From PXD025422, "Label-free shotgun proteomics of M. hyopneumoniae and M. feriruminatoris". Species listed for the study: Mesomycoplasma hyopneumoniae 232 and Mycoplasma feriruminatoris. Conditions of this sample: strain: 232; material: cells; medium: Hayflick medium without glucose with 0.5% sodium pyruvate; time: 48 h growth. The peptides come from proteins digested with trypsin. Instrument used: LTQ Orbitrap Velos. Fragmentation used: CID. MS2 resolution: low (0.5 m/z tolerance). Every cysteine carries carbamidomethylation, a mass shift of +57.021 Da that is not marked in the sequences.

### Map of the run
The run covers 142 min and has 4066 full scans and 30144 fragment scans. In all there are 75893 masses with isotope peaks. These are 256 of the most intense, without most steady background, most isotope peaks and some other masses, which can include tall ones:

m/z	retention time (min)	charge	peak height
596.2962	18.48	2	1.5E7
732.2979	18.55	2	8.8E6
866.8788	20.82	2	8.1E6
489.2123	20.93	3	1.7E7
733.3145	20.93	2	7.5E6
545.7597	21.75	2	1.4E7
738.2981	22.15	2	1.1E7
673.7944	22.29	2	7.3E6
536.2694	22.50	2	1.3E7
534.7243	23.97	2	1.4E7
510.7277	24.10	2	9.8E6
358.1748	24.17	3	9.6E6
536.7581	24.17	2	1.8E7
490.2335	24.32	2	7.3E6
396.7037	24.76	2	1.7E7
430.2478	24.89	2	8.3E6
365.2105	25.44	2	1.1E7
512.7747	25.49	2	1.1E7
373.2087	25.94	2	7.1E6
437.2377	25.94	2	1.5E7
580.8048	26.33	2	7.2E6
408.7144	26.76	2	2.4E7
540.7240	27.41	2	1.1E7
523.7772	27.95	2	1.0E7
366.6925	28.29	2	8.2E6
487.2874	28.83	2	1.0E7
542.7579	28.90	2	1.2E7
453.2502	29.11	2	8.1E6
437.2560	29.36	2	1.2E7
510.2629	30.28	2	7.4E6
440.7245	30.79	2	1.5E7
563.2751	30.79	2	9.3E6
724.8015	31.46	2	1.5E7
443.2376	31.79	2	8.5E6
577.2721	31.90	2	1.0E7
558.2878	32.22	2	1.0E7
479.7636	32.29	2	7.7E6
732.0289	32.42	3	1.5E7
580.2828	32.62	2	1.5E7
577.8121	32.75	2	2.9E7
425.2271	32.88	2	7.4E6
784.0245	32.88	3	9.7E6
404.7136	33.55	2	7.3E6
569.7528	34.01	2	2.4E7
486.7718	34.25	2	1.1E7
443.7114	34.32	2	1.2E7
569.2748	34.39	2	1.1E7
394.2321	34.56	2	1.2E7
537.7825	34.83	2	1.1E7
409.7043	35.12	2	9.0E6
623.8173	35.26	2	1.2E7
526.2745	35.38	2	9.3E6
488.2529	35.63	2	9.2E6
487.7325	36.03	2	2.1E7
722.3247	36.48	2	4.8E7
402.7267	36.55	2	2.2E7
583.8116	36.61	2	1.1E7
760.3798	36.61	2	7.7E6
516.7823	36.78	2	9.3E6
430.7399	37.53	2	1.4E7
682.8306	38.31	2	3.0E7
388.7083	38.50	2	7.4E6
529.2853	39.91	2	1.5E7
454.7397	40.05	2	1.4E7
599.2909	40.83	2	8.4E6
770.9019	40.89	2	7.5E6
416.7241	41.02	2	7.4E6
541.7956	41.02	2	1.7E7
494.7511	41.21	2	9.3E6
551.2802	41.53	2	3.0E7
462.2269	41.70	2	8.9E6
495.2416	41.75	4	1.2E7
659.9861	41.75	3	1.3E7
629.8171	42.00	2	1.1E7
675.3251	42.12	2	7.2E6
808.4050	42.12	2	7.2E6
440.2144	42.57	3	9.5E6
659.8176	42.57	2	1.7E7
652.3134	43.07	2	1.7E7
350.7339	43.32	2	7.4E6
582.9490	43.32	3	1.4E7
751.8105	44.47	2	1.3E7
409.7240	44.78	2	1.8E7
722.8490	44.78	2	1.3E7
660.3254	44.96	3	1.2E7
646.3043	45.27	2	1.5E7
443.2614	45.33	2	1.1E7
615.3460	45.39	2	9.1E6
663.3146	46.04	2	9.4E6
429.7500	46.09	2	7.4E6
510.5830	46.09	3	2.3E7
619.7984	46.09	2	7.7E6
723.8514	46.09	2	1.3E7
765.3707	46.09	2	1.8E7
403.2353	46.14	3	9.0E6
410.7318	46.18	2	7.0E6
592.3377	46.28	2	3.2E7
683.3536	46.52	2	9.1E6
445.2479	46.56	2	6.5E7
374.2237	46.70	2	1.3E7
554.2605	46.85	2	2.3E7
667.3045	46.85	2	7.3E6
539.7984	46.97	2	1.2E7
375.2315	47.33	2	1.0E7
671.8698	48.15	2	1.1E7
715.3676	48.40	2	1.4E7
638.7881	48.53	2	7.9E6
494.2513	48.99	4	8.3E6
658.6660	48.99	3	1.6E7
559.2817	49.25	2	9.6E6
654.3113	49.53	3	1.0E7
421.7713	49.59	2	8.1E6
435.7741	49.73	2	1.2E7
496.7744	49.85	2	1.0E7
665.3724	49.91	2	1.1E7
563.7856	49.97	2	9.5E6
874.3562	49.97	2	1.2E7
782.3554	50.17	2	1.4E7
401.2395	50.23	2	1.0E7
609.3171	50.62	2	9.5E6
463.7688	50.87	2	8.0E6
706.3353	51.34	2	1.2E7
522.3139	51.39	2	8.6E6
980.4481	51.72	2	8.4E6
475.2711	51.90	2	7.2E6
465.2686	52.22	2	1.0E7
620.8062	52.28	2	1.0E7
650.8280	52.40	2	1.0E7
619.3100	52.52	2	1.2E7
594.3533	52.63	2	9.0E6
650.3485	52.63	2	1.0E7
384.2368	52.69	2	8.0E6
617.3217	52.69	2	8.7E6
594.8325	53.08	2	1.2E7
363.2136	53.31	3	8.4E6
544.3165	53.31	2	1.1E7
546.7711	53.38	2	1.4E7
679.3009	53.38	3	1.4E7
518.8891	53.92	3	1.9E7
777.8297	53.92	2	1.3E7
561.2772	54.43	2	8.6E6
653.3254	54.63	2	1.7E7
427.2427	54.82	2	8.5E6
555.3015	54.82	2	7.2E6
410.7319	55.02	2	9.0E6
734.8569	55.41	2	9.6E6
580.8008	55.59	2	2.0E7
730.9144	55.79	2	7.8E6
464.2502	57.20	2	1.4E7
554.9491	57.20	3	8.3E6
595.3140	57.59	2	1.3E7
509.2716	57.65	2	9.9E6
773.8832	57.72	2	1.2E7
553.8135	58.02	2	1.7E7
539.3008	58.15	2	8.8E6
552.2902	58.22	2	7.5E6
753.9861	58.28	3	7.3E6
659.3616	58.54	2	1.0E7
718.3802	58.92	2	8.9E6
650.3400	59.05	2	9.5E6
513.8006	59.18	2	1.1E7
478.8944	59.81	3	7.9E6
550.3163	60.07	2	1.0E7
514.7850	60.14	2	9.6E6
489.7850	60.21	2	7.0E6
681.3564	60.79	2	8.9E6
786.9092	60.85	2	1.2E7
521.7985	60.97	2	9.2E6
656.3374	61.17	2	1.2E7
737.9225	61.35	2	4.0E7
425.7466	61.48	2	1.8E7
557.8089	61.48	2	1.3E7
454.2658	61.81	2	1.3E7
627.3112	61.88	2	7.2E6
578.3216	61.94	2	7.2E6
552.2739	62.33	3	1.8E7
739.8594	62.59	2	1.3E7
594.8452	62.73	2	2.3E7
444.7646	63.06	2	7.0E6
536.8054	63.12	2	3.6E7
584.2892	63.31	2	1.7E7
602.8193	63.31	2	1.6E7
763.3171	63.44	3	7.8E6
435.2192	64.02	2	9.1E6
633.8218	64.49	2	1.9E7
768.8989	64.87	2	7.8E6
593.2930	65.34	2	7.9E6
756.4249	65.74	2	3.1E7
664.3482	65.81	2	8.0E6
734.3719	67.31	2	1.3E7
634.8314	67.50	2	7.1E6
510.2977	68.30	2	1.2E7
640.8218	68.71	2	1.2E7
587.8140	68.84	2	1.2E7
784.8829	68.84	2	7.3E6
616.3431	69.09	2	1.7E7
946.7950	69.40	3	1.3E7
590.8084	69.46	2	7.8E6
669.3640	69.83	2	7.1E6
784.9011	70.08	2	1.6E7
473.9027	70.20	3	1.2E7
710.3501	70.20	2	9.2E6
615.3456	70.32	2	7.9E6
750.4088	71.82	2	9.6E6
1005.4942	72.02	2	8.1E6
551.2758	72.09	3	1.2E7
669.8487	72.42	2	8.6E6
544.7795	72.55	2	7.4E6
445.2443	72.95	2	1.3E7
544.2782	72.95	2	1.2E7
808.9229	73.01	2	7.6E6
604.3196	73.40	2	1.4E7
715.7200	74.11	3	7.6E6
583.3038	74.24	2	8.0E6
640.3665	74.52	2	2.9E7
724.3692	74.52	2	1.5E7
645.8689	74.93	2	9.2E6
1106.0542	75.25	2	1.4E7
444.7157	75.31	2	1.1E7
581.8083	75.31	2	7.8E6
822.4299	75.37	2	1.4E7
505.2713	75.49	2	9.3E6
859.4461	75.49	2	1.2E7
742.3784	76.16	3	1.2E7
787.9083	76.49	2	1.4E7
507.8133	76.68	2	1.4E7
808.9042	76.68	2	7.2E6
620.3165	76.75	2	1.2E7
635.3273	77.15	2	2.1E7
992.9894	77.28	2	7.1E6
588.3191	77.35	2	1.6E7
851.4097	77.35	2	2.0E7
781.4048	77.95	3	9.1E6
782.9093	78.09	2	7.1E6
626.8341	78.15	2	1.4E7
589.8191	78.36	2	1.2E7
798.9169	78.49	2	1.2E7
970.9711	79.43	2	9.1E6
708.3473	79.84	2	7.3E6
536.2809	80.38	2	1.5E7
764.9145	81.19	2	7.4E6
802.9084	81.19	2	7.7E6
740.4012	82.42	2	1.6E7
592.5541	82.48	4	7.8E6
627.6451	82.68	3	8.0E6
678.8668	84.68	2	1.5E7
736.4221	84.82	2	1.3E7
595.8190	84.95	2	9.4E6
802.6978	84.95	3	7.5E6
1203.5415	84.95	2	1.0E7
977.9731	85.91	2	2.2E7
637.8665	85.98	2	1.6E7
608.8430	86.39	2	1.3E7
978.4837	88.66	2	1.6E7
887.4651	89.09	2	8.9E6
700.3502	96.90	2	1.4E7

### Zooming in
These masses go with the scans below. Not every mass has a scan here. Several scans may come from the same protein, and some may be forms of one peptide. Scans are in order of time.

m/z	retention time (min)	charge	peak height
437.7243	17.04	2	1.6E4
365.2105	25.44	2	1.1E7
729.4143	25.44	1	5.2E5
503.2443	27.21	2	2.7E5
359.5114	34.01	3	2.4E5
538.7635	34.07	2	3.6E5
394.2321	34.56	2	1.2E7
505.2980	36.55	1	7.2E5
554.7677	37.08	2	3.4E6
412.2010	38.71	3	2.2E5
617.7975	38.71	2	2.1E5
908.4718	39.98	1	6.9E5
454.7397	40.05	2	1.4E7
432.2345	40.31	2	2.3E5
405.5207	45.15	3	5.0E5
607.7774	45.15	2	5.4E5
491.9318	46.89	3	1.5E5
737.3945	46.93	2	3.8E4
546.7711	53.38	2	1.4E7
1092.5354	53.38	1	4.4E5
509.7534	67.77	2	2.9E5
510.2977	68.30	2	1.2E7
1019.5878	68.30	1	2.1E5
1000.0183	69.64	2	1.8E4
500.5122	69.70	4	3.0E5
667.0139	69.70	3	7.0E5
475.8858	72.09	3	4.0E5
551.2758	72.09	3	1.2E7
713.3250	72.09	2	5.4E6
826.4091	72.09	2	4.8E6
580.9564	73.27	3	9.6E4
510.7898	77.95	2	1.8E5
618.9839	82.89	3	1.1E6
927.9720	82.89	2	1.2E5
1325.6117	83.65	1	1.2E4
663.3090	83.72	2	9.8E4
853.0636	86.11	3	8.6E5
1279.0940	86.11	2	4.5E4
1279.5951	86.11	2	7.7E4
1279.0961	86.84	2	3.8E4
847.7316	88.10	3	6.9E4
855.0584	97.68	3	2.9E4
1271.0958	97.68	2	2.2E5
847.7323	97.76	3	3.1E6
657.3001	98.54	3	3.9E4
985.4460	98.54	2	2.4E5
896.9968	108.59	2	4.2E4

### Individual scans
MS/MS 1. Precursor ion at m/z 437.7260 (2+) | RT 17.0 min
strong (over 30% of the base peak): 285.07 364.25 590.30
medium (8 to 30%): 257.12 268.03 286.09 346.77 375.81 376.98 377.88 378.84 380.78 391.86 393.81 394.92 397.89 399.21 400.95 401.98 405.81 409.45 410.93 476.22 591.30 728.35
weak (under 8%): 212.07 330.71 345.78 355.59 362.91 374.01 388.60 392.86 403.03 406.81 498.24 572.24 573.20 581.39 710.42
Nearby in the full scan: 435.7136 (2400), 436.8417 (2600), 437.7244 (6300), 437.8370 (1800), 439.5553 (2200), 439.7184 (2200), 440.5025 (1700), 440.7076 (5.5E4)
Assignment: FHNVTEK (near certain, 98%)
Peak annotations: 476.22 is y4, 590.30 is y5, 364.25 is y6^2, 285.07 is b2, 399.21 is b3, 498.24 is b4, 728.35 is b6, 572.24 is y5-18, 573.20 is y5-17, 581.39 is b5-18, 257.12 is a2, 591.30 is y5+i

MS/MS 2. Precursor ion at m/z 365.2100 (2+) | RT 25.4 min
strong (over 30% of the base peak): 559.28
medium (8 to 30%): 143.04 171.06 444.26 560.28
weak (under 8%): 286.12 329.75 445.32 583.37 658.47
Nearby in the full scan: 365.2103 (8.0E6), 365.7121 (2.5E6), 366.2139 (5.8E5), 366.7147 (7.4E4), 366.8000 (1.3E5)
Assignment: AVDPSIK (near certain, 99%)
Peak annotations: 444.26 is y4, 559.28 is y5, 329.75 is y6^2, 171.06 is b2, 286.12 is b3, 583.37 is b6, 143.04 is a2, 445.32 is y4+i, 560.28 is y5+i

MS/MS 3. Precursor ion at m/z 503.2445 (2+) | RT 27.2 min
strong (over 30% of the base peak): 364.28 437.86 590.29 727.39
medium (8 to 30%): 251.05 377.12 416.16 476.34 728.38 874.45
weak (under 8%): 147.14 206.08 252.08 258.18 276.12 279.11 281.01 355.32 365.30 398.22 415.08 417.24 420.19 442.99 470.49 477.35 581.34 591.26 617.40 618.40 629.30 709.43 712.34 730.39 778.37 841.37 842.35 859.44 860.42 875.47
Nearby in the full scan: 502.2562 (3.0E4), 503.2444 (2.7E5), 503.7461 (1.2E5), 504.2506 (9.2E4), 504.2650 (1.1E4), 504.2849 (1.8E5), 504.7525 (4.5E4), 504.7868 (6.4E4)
Against scan 1, this peptide measures about 131.04 Da heavier. Shared peaks include scan 1's y4, y5 and y6^2. Shifted by that mass: that scan's b2 to 416.16 (b3 here), b4 to 629.30 (b5 here), b6 to 859.44 (b7 here).
Assignment: MFHNVTEK (near certain, 99%)
Peak annotations: 147.14 is y1, 276.12 is y2, 377.12 is y3, 476.34 is y4, 590.29 is y5, 727.39 is y6, 364.28 is y6^2, 874.45 is y7, 437.86 is y7^2, 279.11 is b2, 416.16 is b3, 629.30 is b5, 730.39 is b6, 859.44 is b7, 258.18 is y2-18, 709.43 is y6-18, 398.22 is b3-18, 712.34 is b6-18, 841.37 is b7-18, 251.05 is a2, 417.24 is b3+i, 477.35 is y4+i, 591.26 is y5+i, 728.38 is y6+i, 875.47 is y7+i

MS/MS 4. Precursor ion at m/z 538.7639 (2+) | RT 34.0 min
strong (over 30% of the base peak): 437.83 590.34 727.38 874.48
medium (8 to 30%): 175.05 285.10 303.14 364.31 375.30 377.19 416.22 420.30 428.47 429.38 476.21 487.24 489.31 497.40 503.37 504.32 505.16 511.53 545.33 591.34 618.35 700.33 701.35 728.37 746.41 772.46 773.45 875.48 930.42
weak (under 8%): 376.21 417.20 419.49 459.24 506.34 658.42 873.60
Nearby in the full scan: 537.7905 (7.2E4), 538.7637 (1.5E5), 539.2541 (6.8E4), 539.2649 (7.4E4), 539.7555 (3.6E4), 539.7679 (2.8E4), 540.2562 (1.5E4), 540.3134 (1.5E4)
Against scan 3, this peptide measures about 71.04 Da heavier. Recurring here: scan 3's y3, y4, y5, y6, y6^2, y7 and y7^2. Moved by the same mass: scan 3's b3 to 487.24 (b4 here), b5 to 700.33 (b6 here), b7 to 930.42 (b8 here).
Assignment: AMFHNVTEK (near certain, 99%)
Peak annotations: 377.19 is y3, 476.21 is y4, 590.34 is y5, 727.38 is y6, 364.31 is y6^2, 874.48 is y7, 437.83 is y7^2, 503.37 is y8^2, 487.24 is b4, 700.33 is b6, 930.42 is b8, 175.05 is a2, 591.34 is y5+i, 728.37 is y6+i, 875.48 is y7+i

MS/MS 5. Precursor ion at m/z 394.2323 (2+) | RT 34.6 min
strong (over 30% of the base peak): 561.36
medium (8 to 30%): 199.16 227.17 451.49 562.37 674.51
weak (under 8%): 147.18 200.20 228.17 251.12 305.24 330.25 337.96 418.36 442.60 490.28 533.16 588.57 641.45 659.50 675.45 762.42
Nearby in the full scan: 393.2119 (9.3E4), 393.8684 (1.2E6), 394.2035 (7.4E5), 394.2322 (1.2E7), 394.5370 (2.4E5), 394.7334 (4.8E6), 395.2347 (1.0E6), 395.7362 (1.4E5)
Assignment: ILADVEK (likely, 80%)
Peak annotations: 147.18 is y1, 490.28 is y4, 561.36 is y5, 674.51 is y6, 227.17 is b2, 641.45 is b6, 199.16 is a2, 562.37 is y5+i, 675.45 is y6+i

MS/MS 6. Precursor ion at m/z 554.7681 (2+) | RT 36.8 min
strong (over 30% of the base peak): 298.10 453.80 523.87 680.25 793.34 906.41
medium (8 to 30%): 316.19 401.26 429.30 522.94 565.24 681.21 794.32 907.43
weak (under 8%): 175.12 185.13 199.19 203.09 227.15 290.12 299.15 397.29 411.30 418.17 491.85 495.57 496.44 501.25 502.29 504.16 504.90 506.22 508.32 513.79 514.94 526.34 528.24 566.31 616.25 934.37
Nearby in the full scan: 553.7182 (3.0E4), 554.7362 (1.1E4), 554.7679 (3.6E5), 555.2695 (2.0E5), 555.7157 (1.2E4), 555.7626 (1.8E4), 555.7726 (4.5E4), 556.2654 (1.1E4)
Assignment: TTLIDM(+15.99)QDR (near certain, 99%)
Peak annotations: 290.12 is y2, 418.17 is y3, 565.24 is y4, 680.25 is y5, 793.34 is y6, 397.29 is y6^2, 906.41 is y7, 453.80 is y7^2, 504.16 is y8^2, 203.09 is b2, 316.19 is b3, 429.30 is b4, 934.37 is b8, 185.13 is b2-18, 298.10 is b3-18, 411.30 is b4-18, 526.34 is b5-18, 401.26 is a4 or y3-17, 566.31 is y4+i, 681.21 is y5+i, 794.32 is y6+i, 907.43 is y7+i

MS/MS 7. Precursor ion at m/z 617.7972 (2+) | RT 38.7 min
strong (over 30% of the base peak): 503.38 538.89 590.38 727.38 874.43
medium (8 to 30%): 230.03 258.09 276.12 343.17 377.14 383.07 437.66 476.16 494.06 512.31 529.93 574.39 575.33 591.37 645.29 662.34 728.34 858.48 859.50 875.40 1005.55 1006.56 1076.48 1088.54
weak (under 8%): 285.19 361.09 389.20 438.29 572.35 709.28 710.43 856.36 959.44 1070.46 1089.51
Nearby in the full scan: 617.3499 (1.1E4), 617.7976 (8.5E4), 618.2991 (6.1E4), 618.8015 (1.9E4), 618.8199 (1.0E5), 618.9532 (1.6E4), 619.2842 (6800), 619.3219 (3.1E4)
Relative to scan 4, this peptide measures about 158.07 Da heavier. The peaks in common include that scan's y3, y4, y5, y6, y7, y7^2 and y8^2. Moved by the same mass: that scan's b4 to 645.29 (b6 here), b6 to 858.48 (b8 here), b8 to 1088.54 (b10 here).
Assignment: SAAMFHNVTEK (near certain, 99%)
Peak annotations: 276.12 is y2, 377.14 is y3, 476.16 is y4, 590.38 is y5, 727.38 is y6, 874.43 is y7, 437.66 is y7^2, 1005.55 is y8, 503.38 is y8^2, 1076.48 is y9, 538.89 is y9^2, 574.39 is y10^2, 230.03 is b3, 361.09 is b4, 645.29 is b6, 858.48 is b8, 959.44 is b9, 1088.54 is b10, 258.09 is y2-18, 572.35 is y5-18, 709.28 is y6-18, 710.43 is y6-17, 856.36 is y7-18, 529.93 is y9-18^2, 343.17 is b4-18, 1070.46 is b10-18, 591.37 is y5+i, 728.34 is y6+i, 859.50 is b8+i, 875.40 is y7+i, 1006.56 is y8+i, 1089.51 is b10+i

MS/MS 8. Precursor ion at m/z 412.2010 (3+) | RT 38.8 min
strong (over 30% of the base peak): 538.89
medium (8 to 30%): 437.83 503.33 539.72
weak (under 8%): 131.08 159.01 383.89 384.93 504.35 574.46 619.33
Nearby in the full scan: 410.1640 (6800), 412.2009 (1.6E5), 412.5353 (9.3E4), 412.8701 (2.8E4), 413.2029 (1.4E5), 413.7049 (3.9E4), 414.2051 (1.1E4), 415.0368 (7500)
The same neutral mass as scan 7, in a different charge state and at about the same time. Recurring here: that scan's y7^2, y8^2, y9^2 and y10^2.
Assignment: SAAMFHNVTEK (very likely, 90%)
Peak annotations: 437.83 is y7^2, 503.33 is y8^2, 538.89 is y9^2, 574.46 is y10^2, 159.01 is b2, 131.08 is a2

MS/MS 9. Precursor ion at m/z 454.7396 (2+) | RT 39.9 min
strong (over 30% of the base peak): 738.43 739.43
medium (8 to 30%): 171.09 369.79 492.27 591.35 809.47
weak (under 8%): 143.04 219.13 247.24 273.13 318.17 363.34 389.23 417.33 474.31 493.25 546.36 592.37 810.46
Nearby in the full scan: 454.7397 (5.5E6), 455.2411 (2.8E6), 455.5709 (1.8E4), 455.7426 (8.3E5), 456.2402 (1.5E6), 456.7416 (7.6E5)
Assignment: VAFVETDK (near certain, 99%)
Peak annotations: 363.34 is y3, 492.27 is y4, 591.35 is y5, 738.43 is y6, 369.79 is y6^2, 809.47 is y7, 171.09 is b2, 318.17 is b3, 417.33 is b4, 546.36 is b5, 474.31 is y4-18, 143.04 is a2, 389.23 is a4, 493.25 is y4+i, 592.37 is y5+i, 739.43 is y6+i, 810.46 is y7+i

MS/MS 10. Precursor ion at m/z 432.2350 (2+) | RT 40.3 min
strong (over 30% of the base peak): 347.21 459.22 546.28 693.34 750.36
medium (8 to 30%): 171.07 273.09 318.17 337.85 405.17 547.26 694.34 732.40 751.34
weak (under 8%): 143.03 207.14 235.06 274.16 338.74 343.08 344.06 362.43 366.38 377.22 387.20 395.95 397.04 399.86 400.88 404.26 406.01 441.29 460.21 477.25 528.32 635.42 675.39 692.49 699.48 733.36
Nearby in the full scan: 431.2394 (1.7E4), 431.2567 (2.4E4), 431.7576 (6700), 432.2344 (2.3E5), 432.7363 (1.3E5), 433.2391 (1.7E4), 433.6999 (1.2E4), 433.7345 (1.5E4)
Assignment: IGFSPNTK (near certain, 99%)
Peak annotations: 459.22 is y4, 546.28 is y5, 693.34 is y6, 347.21 is y6^2, 750.36 is y7, 171.07 is b2, 318.17 is b3, 405.17 is b4, 441.29 is y4-18, 528.32 is y5-18, 675.39 is y6-18, 732.40 is y7-18, 387.20 is b4-18, 143.03 is a2, 377.22 is a4, 406.01 is b4+i, 460.21 is y4+i, 547.26 is y5+i, 694.34 is y6+i, 751.34 is y7+i

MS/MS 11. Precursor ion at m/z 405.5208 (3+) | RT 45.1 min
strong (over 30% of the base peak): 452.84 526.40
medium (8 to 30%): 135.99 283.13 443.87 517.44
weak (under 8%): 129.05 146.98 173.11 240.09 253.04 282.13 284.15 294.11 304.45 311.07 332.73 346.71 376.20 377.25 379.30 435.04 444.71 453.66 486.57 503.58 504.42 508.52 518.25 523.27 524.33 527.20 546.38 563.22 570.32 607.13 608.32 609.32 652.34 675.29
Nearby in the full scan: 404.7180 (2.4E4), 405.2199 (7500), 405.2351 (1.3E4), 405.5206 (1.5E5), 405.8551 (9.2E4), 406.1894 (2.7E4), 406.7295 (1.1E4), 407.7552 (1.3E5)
Assignment: YFDHEFTQK (near certain, 99%)
Peak annotations: 376.20 is y3, 523.27 is y4, 652.34 is y5, 452.84 is y7^2, 526.40 is y8^2, 311.07 is b2, 563.22 is b4, 346.71 is b5^2, 443.87 is y7-18^2, 517.44 is y8-18^2, 283.13 is a2, 135.99 is imm(Y), 524.33 is y4+i

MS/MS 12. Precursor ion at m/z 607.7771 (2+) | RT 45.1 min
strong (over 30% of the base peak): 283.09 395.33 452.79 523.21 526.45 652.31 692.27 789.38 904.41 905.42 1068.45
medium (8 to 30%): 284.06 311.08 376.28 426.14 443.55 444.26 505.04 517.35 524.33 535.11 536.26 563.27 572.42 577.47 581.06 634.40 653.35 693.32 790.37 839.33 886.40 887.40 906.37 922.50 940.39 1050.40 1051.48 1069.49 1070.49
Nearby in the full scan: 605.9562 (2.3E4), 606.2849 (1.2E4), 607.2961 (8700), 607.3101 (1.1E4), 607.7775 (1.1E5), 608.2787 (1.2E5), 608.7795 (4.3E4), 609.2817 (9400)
The same neutral mass as scan 11, at another charge and at about the same time. The peaks in common include that scan's b2, b4, y3, y4, y5, y7^2 and y8^2.
Assignment: YFDHEFTQK (near certain, 99%)
Peak annotations: 376.28 is y3, 523.21 is y4, 652.31 is y5, 789.38 is y6, 395.33 is y6^2, 904.41 is y7, 452.79 is y7^2, 1051.48 is y8, 526.45 is y8^2, 311.08 is b2, 426.14 is b3, 563.27 is b4, 692.27 is b5, 839.33 is b6, 940.39 is b7, 1068.45 is b8, 886.40 is y7-18, 887.40 is y7-17, 517.35 is y8-18^2, 1050.40 is b8-18, 283.09 is a2, 524.33 is y4+i, 653.35 is y5+i, 693.32 is b5+i, 790.37 is y6+i, 905.42 is y7+i, 1069.49 is b8+i

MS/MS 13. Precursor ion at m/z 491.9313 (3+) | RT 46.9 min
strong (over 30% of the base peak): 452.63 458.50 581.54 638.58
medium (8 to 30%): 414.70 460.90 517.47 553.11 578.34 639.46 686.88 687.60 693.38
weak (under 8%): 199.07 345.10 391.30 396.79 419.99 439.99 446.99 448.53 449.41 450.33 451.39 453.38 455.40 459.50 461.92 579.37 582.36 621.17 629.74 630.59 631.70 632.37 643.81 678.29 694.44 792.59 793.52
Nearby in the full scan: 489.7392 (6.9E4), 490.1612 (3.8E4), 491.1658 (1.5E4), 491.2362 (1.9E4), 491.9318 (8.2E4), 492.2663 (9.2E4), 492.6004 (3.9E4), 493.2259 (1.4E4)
Assignment: TPNGAIKVDQFQR (near certain, 99%)
Peak annotations: 450.33 is y3, 578.34 is y4, 693.38 is y5, 792.59 is y6, 396.79 is y6^2, 460.90 is y7^2, 517.47 is y8^2, 553.11 is y9^2, 581.54 is y10^2, 638.58 is y11^2, 686.88 is y12^2, 458.50 is y12^3, 199.07 is b2, 391.30 is b8^2, 451.39 is y3+i, 579.37 is y4+i, 694.44 is y5+i, 793.52 is y6+i

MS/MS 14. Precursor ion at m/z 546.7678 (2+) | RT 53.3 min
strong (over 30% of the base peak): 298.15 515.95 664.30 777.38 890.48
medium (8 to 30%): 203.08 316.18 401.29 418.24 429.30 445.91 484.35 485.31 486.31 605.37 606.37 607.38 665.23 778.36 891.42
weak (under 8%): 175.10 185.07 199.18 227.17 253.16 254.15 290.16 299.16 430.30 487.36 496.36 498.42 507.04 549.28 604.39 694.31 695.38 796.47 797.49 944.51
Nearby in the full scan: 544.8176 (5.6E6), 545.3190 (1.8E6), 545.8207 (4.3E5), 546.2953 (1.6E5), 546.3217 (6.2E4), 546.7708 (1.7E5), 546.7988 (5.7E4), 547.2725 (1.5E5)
Compared with scan 6, this peptide measures about 16.00 Da lighter. The peaks in common include scan 6's b2, b3, b4, y2 and y3. Shifted by that mass, divided by the ion's charge: scan 6's y4 to 549.28, y5 to 664.30, y6 to 777.38, y7 to 890.48, y7^2 to 445.91.
Assignment: TTLIDMQDR (very likely, 90%)
Peak annotations: 290.16 is y2, 418.24 is y3, 549.28 is y4, 664.30 is y5, 777.38 is y6, 890.48 is y7, 445.91 is y7^2, 496.36 is y8^2, 203.08 is b2, 316.18 is b3, 429.30 is b4, 185.07 is b2-18, 298.15 is b3-18, 401.29 is a4 or y3-17, 430.30 is b4+i, 665.23 is y5+i, 778.36 is y6+i, 891.42 is y7+i

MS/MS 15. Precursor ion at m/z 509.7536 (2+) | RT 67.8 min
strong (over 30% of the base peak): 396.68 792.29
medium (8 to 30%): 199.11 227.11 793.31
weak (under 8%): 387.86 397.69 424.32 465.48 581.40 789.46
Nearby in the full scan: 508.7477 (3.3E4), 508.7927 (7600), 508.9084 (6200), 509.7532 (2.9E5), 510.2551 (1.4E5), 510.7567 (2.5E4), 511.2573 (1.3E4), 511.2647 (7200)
Assignment: IIPNYFDH (likely, 70%)
Peak annotations: 792.29 is y6, 396.68 is y6^2, 227.11 is b2, 199.11 is a2, 793.31 is y6+i

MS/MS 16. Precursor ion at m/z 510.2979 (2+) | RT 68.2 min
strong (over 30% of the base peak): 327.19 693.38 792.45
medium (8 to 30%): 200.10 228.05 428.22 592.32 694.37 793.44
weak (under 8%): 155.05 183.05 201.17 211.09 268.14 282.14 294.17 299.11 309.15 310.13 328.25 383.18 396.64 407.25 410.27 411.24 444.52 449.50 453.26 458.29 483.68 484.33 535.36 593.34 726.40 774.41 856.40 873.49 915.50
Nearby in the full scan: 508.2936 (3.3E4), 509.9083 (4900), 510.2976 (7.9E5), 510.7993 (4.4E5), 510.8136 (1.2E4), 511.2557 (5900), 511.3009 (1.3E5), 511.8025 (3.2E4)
Assignment: NLVTGQIFK (near certain, 99%)
Peak annotations: 294.17 is y2, 407.25 is y3, 268.14 is y4^2, 592.32 is y5, 693.38 is y6, 792.45 is y7, 453.26 is y8^2, 228.05 is b2, 327.19 is b3, 428.22 is b4, 726.40 is b7, 873.49 is b8, 774.41 is y7-18, 211.09 is b2-17, 309.15 is b3-18, 310.13 is b3-17, 410.27 is b4-18, 200.10 is a2, 593.34 is y5+i, 694.37 is y6+i, 793.44 is y7+i

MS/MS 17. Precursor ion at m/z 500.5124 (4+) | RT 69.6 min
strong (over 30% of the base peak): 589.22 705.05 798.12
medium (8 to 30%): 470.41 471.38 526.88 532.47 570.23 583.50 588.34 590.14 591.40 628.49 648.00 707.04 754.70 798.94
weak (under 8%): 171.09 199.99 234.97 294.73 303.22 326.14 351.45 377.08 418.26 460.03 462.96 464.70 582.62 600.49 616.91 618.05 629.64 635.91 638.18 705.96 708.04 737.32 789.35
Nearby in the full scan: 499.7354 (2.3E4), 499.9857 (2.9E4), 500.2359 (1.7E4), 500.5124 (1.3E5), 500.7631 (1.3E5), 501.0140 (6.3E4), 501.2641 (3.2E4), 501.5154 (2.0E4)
Assignment: SM(+15.99)GISVNLEHDVIGIDRK (near certain, 99%)
Peak annotations: 303.22 is y2, 418.26 is y3, 588.34 is y5, 294.73 is y5^2, 526.88 is y9^2, 648.00 is y11^2, 705.05 is y12^2, 470.41 is y12^3, 754.70 is y13^2, 798.12 is y14^2, 532.47 is y14^3, 589.22 is y16^3, 234.97 is b2, 600.49 is b11^2, 570.23 is y15^3 or y5-18

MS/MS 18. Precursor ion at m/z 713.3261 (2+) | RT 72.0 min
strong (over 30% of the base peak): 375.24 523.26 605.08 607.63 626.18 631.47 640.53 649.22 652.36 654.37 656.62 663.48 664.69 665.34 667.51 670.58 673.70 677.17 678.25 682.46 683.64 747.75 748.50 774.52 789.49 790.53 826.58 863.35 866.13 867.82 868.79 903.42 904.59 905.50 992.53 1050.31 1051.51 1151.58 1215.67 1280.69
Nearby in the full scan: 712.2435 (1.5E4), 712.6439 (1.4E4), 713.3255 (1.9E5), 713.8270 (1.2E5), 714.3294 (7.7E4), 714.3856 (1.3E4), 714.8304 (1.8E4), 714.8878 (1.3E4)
Against scan 11, the neutral mass is about 211.10 Da heavier. Shared peaks include scan 11's y4 and y5. Shifted by that mass: that scan's b4 to 774.52 (b6 here).
Assignment: PNYFDHEFTQK (near certain, 99%)
Peak annotations: 523.26 is y4, 652.36 is y5, 789.49 is y6, 904.59 is y7, 1051.51 is y8, 375.24 is b3, 774.52 is b6, 903.42 is b7, 1050.31 is b8, 1151.58 is b9

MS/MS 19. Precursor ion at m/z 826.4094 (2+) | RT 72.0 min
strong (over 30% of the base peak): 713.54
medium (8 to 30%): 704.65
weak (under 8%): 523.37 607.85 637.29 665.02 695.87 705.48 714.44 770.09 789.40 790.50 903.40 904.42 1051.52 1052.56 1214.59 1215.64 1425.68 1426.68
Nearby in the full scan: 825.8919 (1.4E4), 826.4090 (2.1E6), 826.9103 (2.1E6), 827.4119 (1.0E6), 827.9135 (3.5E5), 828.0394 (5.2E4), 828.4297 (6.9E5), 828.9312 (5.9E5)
Relative to scan 18, the neutral mass is about 226.17 Da heavier. The two peak together, so the shorter may have broken off the longer in the ion source. The peaks in common include that scan's y4, y6 and y8.
Assignment: IIPNYFDHEFTQK (near certain, 99%)
Peak annotations: 523.37 is y4, 789.40 is y6, 1051.52 is y8, 1425.68 is y11, 713.54 is y11^2, 770.09 is y12^2, 704.65 is y11-18^2, 790.50 is y6+i, 1052.56 is y8+i, 1426.68 is y11+i

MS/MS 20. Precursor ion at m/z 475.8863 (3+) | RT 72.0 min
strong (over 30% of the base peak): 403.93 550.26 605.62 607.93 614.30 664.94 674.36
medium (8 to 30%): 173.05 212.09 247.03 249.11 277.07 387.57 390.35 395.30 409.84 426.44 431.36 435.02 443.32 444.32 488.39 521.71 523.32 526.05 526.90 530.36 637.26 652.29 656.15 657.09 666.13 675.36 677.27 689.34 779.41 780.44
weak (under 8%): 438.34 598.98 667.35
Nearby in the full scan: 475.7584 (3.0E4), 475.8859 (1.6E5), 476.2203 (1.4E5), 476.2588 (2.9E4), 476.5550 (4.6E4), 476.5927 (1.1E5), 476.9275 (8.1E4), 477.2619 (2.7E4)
Compared with scan 12, this peptide measures about 211.10 Da heavier. Shared peaks include scan 12's y4, y5 and y6^2. Shifted by that mass: that scan's b3 to 637.26 (b5 here).
Assignment: PNYFDHEFTQK (near certain, 99%)
Peak annotations: 523.32 is y4, 652.29 is y5, 395.30 is y6^2, 607.93 is y9^2, 664.94 is y10^2, 212.09 is b2, 637.26 is b5, 387.57 is b6^2, 598.98 is y9-18^2, 526.05 is b8^2 or y8^2

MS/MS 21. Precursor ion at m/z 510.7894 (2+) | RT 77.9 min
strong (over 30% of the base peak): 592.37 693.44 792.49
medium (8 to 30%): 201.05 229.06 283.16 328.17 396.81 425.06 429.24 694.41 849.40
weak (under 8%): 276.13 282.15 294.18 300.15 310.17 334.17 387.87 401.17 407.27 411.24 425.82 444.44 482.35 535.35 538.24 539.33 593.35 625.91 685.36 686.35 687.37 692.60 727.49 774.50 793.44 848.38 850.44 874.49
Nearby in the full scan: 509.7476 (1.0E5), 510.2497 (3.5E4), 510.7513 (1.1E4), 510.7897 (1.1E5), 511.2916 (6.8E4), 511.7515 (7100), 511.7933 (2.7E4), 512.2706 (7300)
Relative to scan 16, the neutral mass is about 0.98 Da heavier. The peaks in common include scan 16's y2, y3, y5, y6 and y7.
Assignment: N(+0.98)LVTGQIFK (near certain, 98%)
Peak annotations: 294.18 is y2, 407.27 is y3, 535.35 is y4, 592.37 is y5, 693.44 is y6, 792.49 is y7, 396.81 is y7^2, 229.06 is b2, 328.17 is b3, 429.24 is b4, 727.49 is b7, 874.49 is b8, 276.13 is y2-18, 774.50 is y7-18, 310.17 is b3-18, 411.24 is b4-18, 201.05 is a2, 300.15 is a3, 593.35 is y5+i, 694.41 is y6+i, 793.44 is y7+i

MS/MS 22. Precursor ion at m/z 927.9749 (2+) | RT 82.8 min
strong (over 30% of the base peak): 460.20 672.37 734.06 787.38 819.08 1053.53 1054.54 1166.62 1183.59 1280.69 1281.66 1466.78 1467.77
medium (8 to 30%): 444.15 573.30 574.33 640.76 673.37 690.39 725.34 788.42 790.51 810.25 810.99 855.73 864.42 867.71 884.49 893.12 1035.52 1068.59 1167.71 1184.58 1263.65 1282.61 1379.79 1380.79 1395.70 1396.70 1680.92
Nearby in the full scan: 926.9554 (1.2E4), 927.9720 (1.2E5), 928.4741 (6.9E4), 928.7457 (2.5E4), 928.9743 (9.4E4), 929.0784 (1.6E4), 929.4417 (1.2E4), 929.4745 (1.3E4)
Assignment: SMGISVNLEHDVIGIDR (near certain, 99%)
Peak annotations: 460.20 is y4, 573.30 is y5, 672.37 is y6, 787.38 is y7, 1053.53 is y9, 1166.62 is y10, 1280.69 is y11, 640.76 is y11^2, 1379.79 is y12, 690.39 is y12^2, 1466.78 is y13, 734.06 is y13^2, 790.51 is y14^2, 819.08 is y15^2, 884.49 is y16^2, 1068.59 is b10, 1183.59 is b11, 1395.70 is b13, 1680.92 is b16, 1035.52 is y9-18, 1263.65 is y11-17, 574.33 is y5+i, 673.37 is y6+i, 788.42 is y7+i, 1054.54 is y9+i, 1167.71 is y10+i, 1184.58 is b11+i, 1281.66 is y11+i, 1380.79 is y12+i, 1396.70 is b13+i, 1467.77 is y13+i

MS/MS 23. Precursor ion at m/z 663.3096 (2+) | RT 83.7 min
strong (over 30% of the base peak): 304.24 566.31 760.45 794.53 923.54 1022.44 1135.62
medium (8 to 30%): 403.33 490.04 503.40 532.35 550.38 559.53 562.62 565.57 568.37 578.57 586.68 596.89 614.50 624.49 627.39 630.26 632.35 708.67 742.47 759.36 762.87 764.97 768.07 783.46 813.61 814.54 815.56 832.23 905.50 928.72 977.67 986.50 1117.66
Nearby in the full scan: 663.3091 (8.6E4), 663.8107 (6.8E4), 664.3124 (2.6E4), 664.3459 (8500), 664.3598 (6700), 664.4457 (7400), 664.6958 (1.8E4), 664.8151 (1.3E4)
Assignment: SLSDEDLYVIGD (near certain, 99%)
Peak annotations: 304.24 is y3, 566.31 is y5, 794.53 is y7, 923.54 is y8, 532.35 is b5, 760.45 is b7, 1022.44 is b9, 1135.62 is b10, 742.47 is b7-18, 1117.66 is b10-18, 403.33 is y4 or b4, 905.50 is b8-18 or y8-18

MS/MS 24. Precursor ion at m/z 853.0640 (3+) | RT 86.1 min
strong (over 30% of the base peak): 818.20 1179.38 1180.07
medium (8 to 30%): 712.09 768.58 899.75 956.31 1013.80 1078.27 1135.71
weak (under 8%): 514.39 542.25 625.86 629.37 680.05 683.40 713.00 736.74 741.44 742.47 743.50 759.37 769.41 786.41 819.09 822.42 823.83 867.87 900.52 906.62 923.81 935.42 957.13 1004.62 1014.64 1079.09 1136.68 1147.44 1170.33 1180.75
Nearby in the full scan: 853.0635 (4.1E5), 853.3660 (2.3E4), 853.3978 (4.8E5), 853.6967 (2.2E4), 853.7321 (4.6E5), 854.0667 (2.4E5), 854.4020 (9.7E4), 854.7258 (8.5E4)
Assignment: SLSDEDLYVIGDSAAM(+15.99)FHNVTEK (very likely, 90%)
Peak annotations: 683.40 is y12^2, 712.09 is y13^2, 768.58 is y14^2, 818.20 is y15^2, 899.75 is y16^2, 956.31 is y17^2, 1013.80 is y18^2, 1078.27 is y19^2, 1179.38 is y21^2, 629.37 is b6-18, 742.47 is b7-18, 1135.71 is y20^2 or b10, 743.50 is b7-18+i

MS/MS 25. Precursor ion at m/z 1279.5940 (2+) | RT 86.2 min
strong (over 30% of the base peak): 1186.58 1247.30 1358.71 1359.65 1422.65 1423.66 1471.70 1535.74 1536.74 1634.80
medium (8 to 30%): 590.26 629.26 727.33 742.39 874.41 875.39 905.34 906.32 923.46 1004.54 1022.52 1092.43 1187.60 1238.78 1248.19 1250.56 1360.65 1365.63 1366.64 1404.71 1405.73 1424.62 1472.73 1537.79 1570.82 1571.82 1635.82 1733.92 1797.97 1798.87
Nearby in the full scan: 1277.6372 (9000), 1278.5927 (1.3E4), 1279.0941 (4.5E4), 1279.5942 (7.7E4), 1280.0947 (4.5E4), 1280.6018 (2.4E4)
Assignment: SLSDEDLYVIGDSAAM(+15.99)FHNVTEK isolated at M+1 (near certain, 99%)
Peak annotations: 590.26 is y5, 727.33 is y6, 874.41 is y7, 1092.43 is y9, 1250.56 is y11, 1365.63 is y12, 1422.65 is y13, 1535.74 is y14, 1634.80 is y15, 1797.97 is y16, 923.46 is b8, 1022.52 is b9, 1404.71 is y13-18, 629.26 is b6-18, 742.39 is b7-18, 905.34 is b8-18, 906.32 is b8-18+i, 1366.64 is y12+i, 1423.66 is y13+i, 1635.82 is y15+i, 1798.87 is y16+i

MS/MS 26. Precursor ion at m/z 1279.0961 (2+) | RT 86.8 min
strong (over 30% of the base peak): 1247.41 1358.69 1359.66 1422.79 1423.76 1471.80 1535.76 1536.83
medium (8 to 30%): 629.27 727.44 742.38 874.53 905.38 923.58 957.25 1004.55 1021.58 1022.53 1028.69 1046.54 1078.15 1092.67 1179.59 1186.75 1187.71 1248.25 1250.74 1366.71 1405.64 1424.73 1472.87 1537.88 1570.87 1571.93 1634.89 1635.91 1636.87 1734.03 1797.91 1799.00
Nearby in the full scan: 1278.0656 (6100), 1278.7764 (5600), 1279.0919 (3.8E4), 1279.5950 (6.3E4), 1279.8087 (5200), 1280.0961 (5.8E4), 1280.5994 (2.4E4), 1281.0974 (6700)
Relative to scan 23, the neutral mass is about 1231.57 Da heavier. Recurring here: that scan's b9. Shifted by that mass: that scan's y3 to 1535.76 (y14 here), y5 to 1797.91 (y16 here).
Assignment: SLSDEDLYVIGDSAAM(+15.99)FHNVTEK (very likely, 90%)
Peak annotations: 727.44 is y6, 874.53 is y7, 1021.58 is y8, 1092.67 is y9, 1250.74 is y11, 1422.79 is y13, 1535.76 is y14, 1634.89 is y15, 1797.91 is y16, 1078.15 is y19^2, 923.58 is b8, 1022.53 is b9, 1405.64 is y13-17, 629.27 is b6-18, 742.38 is b7-18, 905.38 is b8-18, 1366.71 is a13, 1004.55 is b9-18 or y8-17, 1423.76 is y13+i, 1635.91 is y15+i, 1799.00 is y16+i

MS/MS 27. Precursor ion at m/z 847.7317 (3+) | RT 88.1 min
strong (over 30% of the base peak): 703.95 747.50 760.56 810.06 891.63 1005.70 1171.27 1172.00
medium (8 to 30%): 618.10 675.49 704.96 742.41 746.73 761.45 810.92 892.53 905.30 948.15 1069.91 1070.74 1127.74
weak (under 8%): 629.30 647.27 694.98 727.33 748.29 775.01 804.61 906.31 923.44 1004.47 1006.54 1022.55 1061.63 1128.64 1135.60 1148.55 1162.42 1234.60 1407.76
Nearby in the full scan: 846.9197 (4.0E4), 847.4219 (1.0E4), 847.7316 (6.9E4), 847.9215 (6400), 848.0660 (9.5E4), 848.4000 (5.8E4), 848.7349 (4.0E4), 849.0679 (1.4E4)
Compared with scan 24, this peptide measures about 16.00 Da lighter. Moved by the same mass, divided by the ion's charge: that scan's y12^2 to 675.49, y13^2 to 703.95, y15^2 to 810.06, y16^2 to 891.63, y17^2 to 948.15.
Assignment: SLSDEDLYVIGDSAAMFHNVTEK (near certain, 99%)
Peak annotations: 1234.60 is y11, 618.10 is y11^2, 675.49 is y12^2, 703.95 is y13^2, 810.06 is y15^2, 891.63 is y16^2, 948.15 is y17^2, 1069.91 is y19^2, 1127.74 is y20^2, 1171.27 is y21^2, 647.27 is b6, 923.44 is b8, 1022.55 is b9, 1135.60 is b10, 694.98 is y13-18^2, 1162.42 is y21-18^2, 629.30 is b6-18, 742.41 is b7-18, 760.56 is b7 or y14^2, 1005.70 is y8 or y18^2

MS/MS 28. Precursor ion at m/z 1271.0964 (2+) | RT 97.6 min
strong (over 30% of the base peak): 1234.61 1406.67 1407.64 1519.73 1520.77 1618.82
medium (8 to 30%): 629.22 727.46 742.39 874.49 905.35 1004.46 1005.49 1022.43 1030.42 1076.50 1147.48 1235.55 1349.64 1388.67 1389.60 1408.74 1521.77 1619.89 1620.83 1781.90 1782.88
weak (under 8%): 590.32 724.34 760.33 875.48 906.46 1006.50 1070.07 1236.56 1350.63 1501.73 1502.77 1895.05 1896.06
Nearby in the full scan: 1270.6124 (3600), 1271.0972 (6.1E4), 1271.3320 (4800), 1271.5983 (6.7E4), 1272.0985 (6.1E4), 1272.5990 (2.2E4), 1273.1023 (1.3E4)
The same neutral mass as scan 27, at another charge, but 10 min later. Recurring here: scan 27's b9, y11 and y19^2.
Assignment: SLSDEDLYVIGDSAAMFHNVTEK (near certain, 99%)
Peak annotations: 590.32 is y5, 727.46 is y6, 874.49 is y7, 1005.49 is y8, 1076.50 is y9, 1147.48 is y10, 1234.61 is y11, 1349.64 is y12, 1406.67 is y13, 1519.73 is y14, 1618.82 is y15, 1781.90 is y16, 1895.05 is y17, 1070.07 is y19^2, 760.33 is b7, 1022.43 is b9, 1388.67 is y13-18, 1501.73 is y14-18, 629.22 is b6-18, 742.39 is b7-18, 905.35 is b8-18, 1004.46 is b9-18, 875.48 is y7+i, 906.46 is b8-18+i, 1006.50 is y8+i, 1235.55 is y11+i, 1350.63 is y12+i, 1407.64 is y13+i, 1520.77 is y14+i, 1619.89 is y15+i, 1782.88 is y16+i, 1896.06 is y17+i

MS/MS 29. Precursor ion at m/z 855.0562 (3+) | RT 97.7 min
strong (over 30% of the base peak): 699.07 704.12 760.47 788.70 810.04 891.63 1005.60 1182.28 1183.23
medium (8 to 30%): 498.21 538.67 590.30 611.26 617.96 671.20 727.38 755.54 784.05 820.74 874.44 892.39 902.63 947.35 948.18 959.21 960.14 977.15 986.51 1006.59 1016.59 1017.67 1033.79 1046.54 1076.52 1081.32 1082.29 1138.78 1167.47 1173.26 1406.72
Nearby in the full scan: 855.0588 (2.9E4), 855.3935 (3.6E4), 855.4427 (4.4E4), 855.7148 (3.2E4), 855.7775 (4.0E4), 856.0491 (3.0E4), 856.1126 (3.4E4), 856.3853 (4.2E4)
Compared with scan 28, this peptide measures about 21.97 Da heavier. The peaks in common include scan 28's y5, y6, y7, y8, y9 and y13. Shifted by that mass, divided by the ion's charge: that scan's y19^2 to 1081.32.
Assignment: SLSDEDLYVIGDSAAMFHNVTEK plus a sodium ion in place of a proton (+21.982 Da), site not determined (very likely, 90%)
Peak annotations: 590.30 is y5, 727.38 is y6, 874.44 is y7, 1005.60 is y8, 1076.52 is y9, 538.67 is y9^2, 617.96 is y11^2, 1406.72 is y13, 704.12 is y13^2, 760.47 is y14^2, 810.04 is y15^2, 891.63 is y16^2, 948.18 is y17^2, 1016.59 is y18^2, 1081.32 is y19^2, 1138.78 is y20^2, 1182.28 is y21^2, 788.70 is y21^3, 1173.26 is y21-18^2, 1006.59 is y8+i

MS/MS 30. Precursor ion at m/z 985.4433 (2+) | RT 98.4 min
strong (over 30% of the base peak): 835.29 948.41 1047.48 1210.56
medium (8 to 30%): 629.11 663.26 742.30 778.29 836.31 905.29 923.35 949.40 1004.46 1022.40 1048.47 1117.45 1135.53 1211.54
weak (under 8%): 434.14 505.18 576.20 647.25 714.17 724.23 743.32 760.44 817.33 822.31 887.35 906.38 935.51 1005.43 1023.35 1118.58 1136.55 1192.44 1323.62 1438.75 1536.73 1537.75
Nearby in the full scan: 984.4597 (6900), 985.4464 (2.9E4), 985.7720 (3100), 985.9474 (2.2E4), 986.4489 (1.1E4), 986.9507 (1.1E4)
Compared with scan 27, the neutral mass is about 571.30 Da lighter. Recurring here: that scan's b6, b8, b9 and b10. Moved by the same mass: that scan's y11 to 663.26 (y6 here).
Assignment: SLSDEDLYVIGDSAAMFH (near certain, 99%)
Peak annotations: 434.14 is y3, 505.18 is y4, 576.20 is y5, 663.26 is y6, 778.29 is y7, 835.29 is y8, 948.41 is y9, 1047.48 is y10, 1210.56 is y11, 1323.62 is y12, 1438.75 is y13, 647.25 is b6, 760.44 is b7, 923.35 is b8, 1022.40 is b9, 1135.53 is b10, 1536.73 is b15, 817.33 is y8-18, 629.11 is b6-18, 742.30 is b7-18, 905.29 is b8-18, 1004.46 is b9-18, 1117.45 is b10-18, 836.31 is y8+i, 949.40 is y9+i, 1023.35 is b9+i, 1048.47 is y10+i, 1118.58 is b10-18+i, 1136.55 is b10+i, 1211.54 is y11+i

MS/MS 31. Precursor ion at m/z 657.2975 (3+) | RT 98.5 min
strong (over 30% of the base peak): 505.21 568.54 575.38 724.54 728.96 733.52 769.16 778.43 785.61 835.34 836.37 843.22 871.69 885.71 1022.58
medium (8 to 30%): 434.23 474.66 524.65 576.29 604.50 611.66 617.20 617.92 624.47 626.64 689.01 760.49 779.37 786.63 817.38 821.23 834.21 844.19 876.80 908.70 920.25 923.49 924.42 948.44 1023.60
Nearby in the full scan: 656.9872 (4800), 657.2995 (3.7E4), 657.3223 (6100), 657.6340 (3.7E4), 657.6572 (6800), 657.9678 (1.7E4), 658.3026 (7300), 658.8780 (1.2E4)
Same neutral mass as scan 30, at another charge and at about the same time. Shared peaks include that scan's b7, b8, b9, y3, y4, y7, y8 and y9.
Assignment: SLSDEDLYVIGDSAAMFH (near certain, 99%)
Peak annotations: 434.23 is y3, 505.21 is y4, 778.43 is y7, 835.34 is y8, 948.44 is y9, 474.66 is y9^2, 524.65 is y10^2, 885.71 is y16^2, 760.49 is b7, 923.49 is b8, 1022.58 is b9, 568.54 is b10^2, 733.52 is b14^2, 769.16 is b15^2, 817.38 is y8-18, 689.01 is b13-18^2, 724.54 is b14-18^2, 779.37 is y7+i, 836.37 is y8+i, 924.42 is b8+i, 1023.60 is b9+i

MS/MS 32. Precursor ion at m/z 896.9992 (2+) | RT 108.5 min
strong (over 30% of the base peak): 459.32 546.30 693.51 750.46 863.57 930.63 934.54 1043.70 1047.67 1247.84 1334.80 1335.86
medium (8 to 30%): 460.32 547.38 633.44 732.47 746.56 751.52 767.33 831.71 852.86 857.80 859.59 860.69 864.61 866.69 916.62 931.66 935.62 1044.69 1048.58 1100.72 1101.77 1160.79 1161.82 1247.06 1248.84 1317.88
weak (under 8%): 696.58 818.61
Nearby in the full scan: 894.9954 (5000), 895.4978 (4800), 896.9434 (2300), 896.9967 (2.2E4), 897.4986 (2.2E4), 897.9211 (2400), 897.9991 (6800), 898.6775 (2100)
Compared with scan 10, this peptide measures about 929.53 Da heavier. The peaks in common include scan 10's y4, y5, y6 and y7. Moved by the same mass: scan 10's b2 to 1100.72 (b11 here), b3 to 1247.84 (b12 here), b4 to 1334.80 (b13 here).
Assignment: YAADLVILAIGFSPNTK (near certain, 99%)
Peak annotations: 459.32 is y4, 546.30 is y5, 693.51 is y6, 750.46 is y7, 863.57 is y8, 934.54 is y9, 1047.67 is y10, 1160.79 is y11, 633.44 is b6, 746.56 is b7, 859.59 is b8, 930.63 is b9, 1043.70 is b10, 1100.72 is b11, 1247.84 is b12, 1334.80 is b13, 732.47 is y7-18, 916.62 is y9-18, 460.32 is y4+i, 547.38 is y5+i, 751.52 is y7+i, 860.69 is b8+i, 864.61 is y8+i, 931.66 is b9+i, 935.62 is y9+i, 1044.69 is b10+i, 1048.58 is y10+i, 1101.77 is b11+i, 1161.82 is y11+i, 1248.84 is b12+i, 1335.86 is b13+i

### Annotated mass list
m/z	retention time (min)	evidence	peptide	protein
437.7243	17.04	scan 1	FHNVTEK	nox
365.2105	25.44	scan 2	AVDPSIK	nox
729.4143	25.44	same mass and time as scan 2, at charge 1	AVDPSIK	nox
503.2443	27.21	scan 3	MFHNVTEK	nox
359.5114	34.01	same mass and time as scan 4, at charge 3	AMFHNVTEK	nox
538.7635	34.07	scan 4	AMFHNVTEK	nox
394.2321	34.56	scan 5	ILADVEK (uncertain)	nox, if the peptide is right
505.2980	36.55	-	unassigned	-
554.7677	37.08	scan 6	TTLIDM(+15.99)QDR	nox
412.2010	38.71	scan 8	SAAMFHNVTEK	nox
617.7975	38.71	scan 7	SAAMFHNVTEK	nox
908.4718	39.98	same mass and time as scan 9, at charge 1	VAFVETDK	nox
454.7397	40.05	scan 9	VAFVETDK	nox
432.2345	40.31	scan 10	IGFSPNTK	nox
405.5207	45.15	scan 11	YFDHEFTQK	nox
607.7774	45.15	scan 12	YFDHEFTQK	nox
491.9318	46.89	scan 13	TPNGAIKVDQFQR	nox
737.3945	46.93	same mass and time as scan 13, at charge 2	TPNGAIKVDQFQR	nox
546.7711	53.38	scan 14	TTLIDMQDR	nox
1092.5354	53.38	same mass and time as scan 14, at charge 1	TTLIDMQDR	nox
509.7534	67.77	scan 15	IIPNYFDH (uncertain)	nox, if the peptide is right
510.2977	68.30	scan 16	NLVTGQIFK	nox
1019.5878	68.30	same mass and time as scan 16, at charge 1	NLVTGQIFK	nox
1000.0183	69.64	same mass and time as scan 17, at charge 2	SM(+15.99)GISVNLEHDVIGIDRK	nox
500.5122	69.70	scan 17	SM(+15.99)GISVNLEHDVIGIDRK	nox
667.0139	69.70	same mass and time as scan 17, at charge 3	SM(+15.99)GISVNLEHDVIGIDRK	nox
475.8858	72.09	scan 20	PNYFDHEFTQK	nox
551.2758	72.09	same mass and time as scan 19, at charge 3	IIPNYFDHEFTQK	nox
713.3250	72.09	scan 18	PNYFDHEFTQK	nox
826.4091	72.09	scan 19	IIPNYFDHEFTQK	nox
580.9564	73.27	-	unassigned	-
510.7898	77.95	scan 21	N(+0.98)LVTGQIFK	nox
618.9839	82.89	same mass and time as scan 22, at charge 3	SMGISVNLEHDVIGIDR	nox
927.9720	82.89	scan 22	SMGISVNLEHDVIGIDR	nox
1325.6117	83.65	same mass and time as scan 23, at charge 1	SLSDEDLYVIGD	nox
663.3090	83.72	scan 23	SLSDEDLYVIGD	nox
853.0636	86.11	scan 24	SLSDEDLYVIGDSAAM(+15.99)FHNVTEK	nox
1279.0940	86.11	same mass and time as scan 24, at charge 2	SLSDEDLYVIGDSAAM(+15.99)FHNVTEK	nox
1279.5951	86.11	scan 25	SLSDEDLYVIGDSAAM(+15.99)FHNVTEK isolated at M+1	nox
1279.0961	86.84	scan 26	SLSDEDLYVIGDSAAM(+15.99)FHNVTEK	nox
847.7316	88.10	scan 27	SLSDEDLYVIGDSAAMFHNVTEK	nox
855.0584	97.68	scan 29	SLSDEDLYVIGDSAAMFHNVTEK with a sodium ion in place of a proton (+21.982 Da); the site is not settled	nox
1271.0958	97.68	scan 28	SLSDEDLYVIGDSAAMFHNVTEK	nox
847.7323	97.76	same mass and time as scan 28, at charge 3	SLSDEDLYVIGDSAAMFHNVTEK	nox
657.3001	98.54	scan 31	SLSDEDLYVIGDSAAMFH	nox
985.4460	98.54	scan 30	SLSDEDLYVIGDSAAMFH	nox
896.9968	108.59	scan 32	YAADLVILAIGFSPNTK	nox

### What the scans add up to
- Scans 1, 2, 3, 4, 6, 7, 8, 9, 10, 11, 12, 13, 14, 16, 17, 18, 19, 20, 21, 22, 23, 24, 25, 26, 27, 28, 29, 30, 31 and 32: 19 peptides of NADH oxidase (NOxase) (nox, Q601A3, Mesomycoplasma hyopneumoniae). These scans cover residues 68-85, 93-101, 144-150, 175-196, 226-233, 236-252 and 260-295 of its 460 residues. Scans 5 and 15 may belong here too.